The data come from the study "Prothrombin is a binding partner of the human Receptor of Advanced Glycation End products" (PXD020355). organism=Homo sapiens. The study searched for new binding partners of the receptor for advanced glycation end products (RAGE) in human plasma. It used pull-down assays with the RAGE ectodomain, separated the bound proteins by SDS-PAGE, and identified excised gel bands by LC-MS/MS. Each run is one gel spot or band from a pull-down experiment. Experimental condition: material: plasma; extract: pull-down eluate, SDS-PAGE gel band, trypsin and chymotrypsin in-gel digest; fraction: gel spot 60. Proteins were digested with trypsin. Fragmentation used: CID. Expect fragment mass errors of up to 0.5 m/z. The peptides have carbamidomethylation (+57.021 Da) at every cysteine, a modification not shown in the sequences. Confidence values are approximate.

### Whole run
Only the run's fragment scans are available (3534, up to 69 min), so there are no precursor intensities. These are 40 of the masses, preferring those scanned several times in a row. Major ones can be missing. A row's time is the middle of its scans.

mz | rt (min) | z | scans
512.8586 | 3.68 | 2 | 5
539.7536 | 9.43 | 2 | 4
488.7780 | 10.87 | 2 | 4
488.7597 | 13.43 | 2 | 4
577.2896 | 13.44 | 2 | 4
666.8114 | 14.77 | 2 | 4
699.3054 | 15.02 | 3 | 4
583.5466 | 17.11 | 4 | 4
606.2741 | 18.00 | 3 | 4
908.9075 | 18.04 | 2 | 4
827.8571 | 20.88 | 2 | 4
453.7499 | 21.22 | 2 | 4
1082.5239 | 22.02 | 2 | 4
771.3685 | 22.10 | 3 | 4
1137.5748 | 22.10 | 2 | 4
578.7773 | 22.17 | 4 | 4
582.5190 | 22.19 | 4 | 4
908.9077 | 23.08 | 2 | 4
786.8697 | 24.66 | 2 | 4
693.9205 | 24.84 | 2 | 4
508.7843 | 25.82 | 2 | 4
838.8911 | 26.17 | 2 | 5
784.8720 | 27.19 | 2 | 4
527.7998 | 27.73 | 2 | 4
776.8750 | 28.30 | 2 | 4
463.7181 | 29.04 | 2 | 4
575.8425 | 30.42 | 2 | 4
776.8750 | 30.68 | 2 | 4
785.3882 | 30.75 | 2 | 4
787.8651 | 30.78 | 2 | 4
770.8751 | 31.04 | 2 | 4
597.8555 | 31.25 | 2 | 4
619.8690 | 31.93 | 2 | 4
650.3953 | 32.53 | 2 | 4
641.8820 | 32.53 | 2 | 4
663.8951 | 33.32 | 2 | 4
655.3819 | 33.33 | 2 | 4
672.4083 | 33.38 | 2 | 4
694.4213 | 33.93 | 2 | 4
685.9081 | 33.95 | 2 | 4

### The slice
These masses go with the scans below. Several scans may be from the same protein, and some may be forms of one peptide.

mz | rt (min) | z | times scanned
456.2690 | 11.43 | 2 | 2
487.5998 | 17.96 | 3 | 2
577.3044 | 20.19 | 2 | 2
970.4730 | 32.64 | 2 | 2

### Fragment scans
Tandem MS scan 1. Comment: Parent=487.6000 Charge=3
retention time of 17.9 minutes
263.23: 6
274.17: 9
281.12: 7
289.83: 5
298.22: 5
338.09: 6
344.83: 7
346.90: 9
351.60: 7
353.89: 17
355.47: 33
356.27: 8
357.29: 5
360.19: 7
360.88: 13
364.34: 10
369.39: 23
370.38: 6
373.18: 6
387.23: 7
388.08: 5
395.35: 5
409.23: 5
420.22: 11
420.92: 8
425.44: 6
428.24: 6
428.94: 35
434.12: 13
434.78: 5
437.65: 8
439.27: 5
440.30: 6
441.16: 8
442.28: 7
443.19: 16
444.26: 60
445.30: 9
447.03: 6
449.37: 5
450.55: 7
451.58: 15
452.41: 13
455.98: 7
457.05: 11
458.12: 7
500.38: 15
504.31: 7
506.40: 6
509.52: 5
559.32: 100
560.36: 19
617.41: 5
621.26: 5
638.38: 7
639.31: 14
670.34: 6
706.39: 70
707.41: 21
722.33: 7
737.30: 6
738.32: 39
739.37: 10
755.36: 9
Peak assignments:
274.17: y2
387.23: y3
444.26: y4
559.32: y5
706.39: y6
353.89: y6^2
755.36: b7
281.12: b3-H2O
409.23: b4-H2O
639.31: b6-NH3
500.38: b9-H2O^2
443.19: b8-NH3^2 or b8-H2O^2
445.30: y4 iso1
560.36: y5 iso1
707.41: y6 iso1
Candidates, best first: {"QGLKDNVFDGLVR": "very high"}
Source protein: Apolipoprotein B-100 (APOB, P04114)

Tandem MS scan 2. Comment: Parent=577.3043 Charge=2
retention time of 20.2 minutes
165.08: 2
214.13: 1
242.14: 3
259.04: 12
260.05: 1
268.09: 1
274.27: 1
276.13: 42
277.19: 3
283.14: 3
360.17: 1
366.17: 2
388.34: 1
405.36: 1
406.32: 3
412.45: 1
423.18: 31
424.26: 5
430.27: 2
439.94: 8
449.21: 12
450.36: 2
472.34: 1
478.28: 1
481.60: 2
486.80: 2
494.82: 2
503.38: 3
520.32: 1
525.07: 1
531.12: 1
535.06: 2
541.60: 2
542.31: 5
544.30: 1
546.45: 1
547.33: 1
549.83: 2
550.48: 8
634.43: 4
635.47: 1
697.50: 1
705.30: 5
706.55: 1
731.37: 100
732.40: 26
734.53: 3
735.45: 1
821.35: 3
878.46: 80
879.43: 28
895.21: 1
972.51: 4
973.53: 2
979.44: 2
Peak assignments:
449.21: y4
634.43: y6
731.37: y7
366.17: y7^2
878.46: y8
439.94: y8^2
276.13: b2
423.18: b3
705.30: b6
430.27: b8^2
972.51: b9
486.80: b9^2
259.04: b2-NH3
424.26: b3 iso1
450.36: y4 iso1
635.47: y6 iso1
732.40: y7 iso1
879.43: y8 iso1
973.53: b9 iso1
Candidates, best first: {"FQFPGKPGIY": "very high"}
Source protein: Apolipoprotein B-100 (APOB, P04114)

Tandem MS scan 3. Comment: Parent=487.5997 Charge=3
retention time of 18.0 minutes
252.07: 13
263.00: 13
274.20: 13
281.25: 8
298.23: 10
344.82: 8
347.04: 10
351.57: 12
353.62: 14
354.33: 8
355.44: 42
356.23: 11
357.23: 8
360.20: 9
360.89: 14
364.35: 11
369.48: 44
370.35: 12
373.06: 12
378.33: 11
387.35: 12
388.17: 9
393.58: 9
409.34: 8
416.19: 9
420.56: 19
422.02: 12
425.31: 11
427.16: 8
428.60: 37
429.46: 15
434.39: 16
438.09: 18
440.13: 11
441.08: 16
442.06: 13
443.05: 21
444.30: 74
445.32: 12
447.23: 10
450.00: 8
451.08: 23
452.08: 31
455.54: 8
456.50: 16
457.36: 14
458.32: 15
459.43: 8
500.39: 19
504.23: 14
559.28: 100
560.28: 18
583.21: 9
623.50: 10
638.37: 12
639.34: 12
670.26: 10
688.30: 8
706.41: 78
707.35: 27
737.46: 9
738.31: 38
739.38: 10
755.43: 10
The same precursor as scan 1 and at about the same time. Recurring here: scan 1's b7, y2, y3, y4, y5, y6 and y6^2.
Peak assignments:
274.20: y2
387.35: y3
444.30: y4
559.28: y5
706.41: y6
353.62: y6^2
755.43: b7
378.33: b7^2
452.08: b8^2
688.30: y6-H2O
344.82: y6-H2O^2
281.25: b3-H2O
409.34: b4-H2O
638.37: y11^2 or b6-H2O
445.32: y4 iso1
560.28: y5 iso1
707.35: y6 iso1
Candidates, best first: {"QGLKDNVFDGLVR": "very high"}
Source protein: Apolipoprotein B-100 (APOB, P04114)

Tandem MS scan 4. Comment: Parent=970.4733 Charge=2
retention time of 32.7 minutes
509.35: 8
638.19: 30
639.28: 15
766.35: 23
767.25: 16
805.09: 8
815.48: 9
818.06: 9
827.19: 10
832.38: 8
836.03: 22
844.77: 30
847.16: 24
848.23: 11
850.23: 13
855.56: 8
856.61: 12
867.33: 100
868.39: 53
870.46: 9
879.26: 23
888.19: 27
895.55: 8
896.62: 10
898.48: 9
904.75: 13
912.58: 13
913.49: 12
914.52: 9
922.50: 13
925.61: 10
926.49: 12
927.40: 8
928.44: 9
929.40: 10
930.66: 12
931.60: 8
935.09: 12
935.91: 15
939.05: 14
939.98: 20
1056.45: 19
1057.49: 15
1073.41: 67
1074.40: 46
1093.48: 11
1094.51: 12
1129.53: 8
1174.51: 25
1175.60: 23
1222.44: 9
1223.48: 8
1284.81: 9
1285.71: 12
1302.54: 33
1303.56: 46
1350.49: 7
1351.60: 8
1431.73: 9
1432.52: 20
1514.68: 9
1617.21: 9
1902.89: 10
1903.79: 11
Peak assignments:
638.19: y6
766.35: y7
867.33: y8
1093.48: y10
1222.44: y11
1350.49: y12
847.16: b7
1073.41: b9
1174.51: b10
1302.54: b11
1431.73: b12
850.23: y8-NH3
1056.45: b9-NH3
639.28: y6 iso1
848.23: b7 iso1
868.39: y8 iso1
1057.49: b9-NH3 iso1
1074.40: b9 iso1
1175.60: b10 iso1
1223.48: y11 iso1
Candidates, best first: {"AQNLYQELLTQEGQASF": "very high"}
Source protein: Apolipoprotein B-100 (APOB, P04114)

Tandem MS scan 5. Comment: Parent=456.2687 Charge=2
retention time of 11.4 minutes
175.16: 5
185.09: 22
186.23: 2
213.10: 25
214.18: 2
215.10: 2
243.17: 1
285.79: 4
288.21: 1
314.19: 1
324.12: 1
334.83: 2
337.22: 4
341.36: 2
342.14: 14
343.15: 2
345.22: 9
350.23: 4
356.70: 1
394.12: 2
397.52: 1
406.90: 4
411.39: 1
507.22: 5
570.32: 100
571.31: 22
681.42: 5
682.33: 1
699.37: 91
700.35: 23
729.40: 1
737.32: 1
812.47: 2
Peak assignments:
175.16: y1
288.21: y2
345.22: y3
570.32: y5
285.79: y5^2
699.37: y6
350.23: y6^2
812.47: y7
406.90: y7^2
213.10: b2
342.14: b3
681.42: y6-H2O
341.36: y6-H2O^2
185.09: a2
571.31: y5 iso1
700.35: y6 iso1
Candidates, best first: {"VIEPQGLR": "very high"}
Source protein: Inter-alpha-trypsin inhibitor heavy chain H2 (ITIH2, P19823)

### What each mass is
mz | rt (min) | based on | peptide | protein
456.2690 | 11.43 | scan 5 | VIEPQGLR | ITIH2
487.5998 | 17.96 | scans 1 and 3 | QGLKDNVFDGLVR | APOB
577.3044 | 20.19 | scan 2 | FQFPGKPGIY | APOB
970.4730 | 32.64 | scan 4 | AQNLYQELLTQEGQASF | APOB

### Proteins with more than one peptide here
- Scans 1, 2, 3 and 4: 3 peptides of Apolipoprotein B-100 (APOB, P04114). These scans cover residues 4148-4177 and 4202-4211 of its 4563 residues.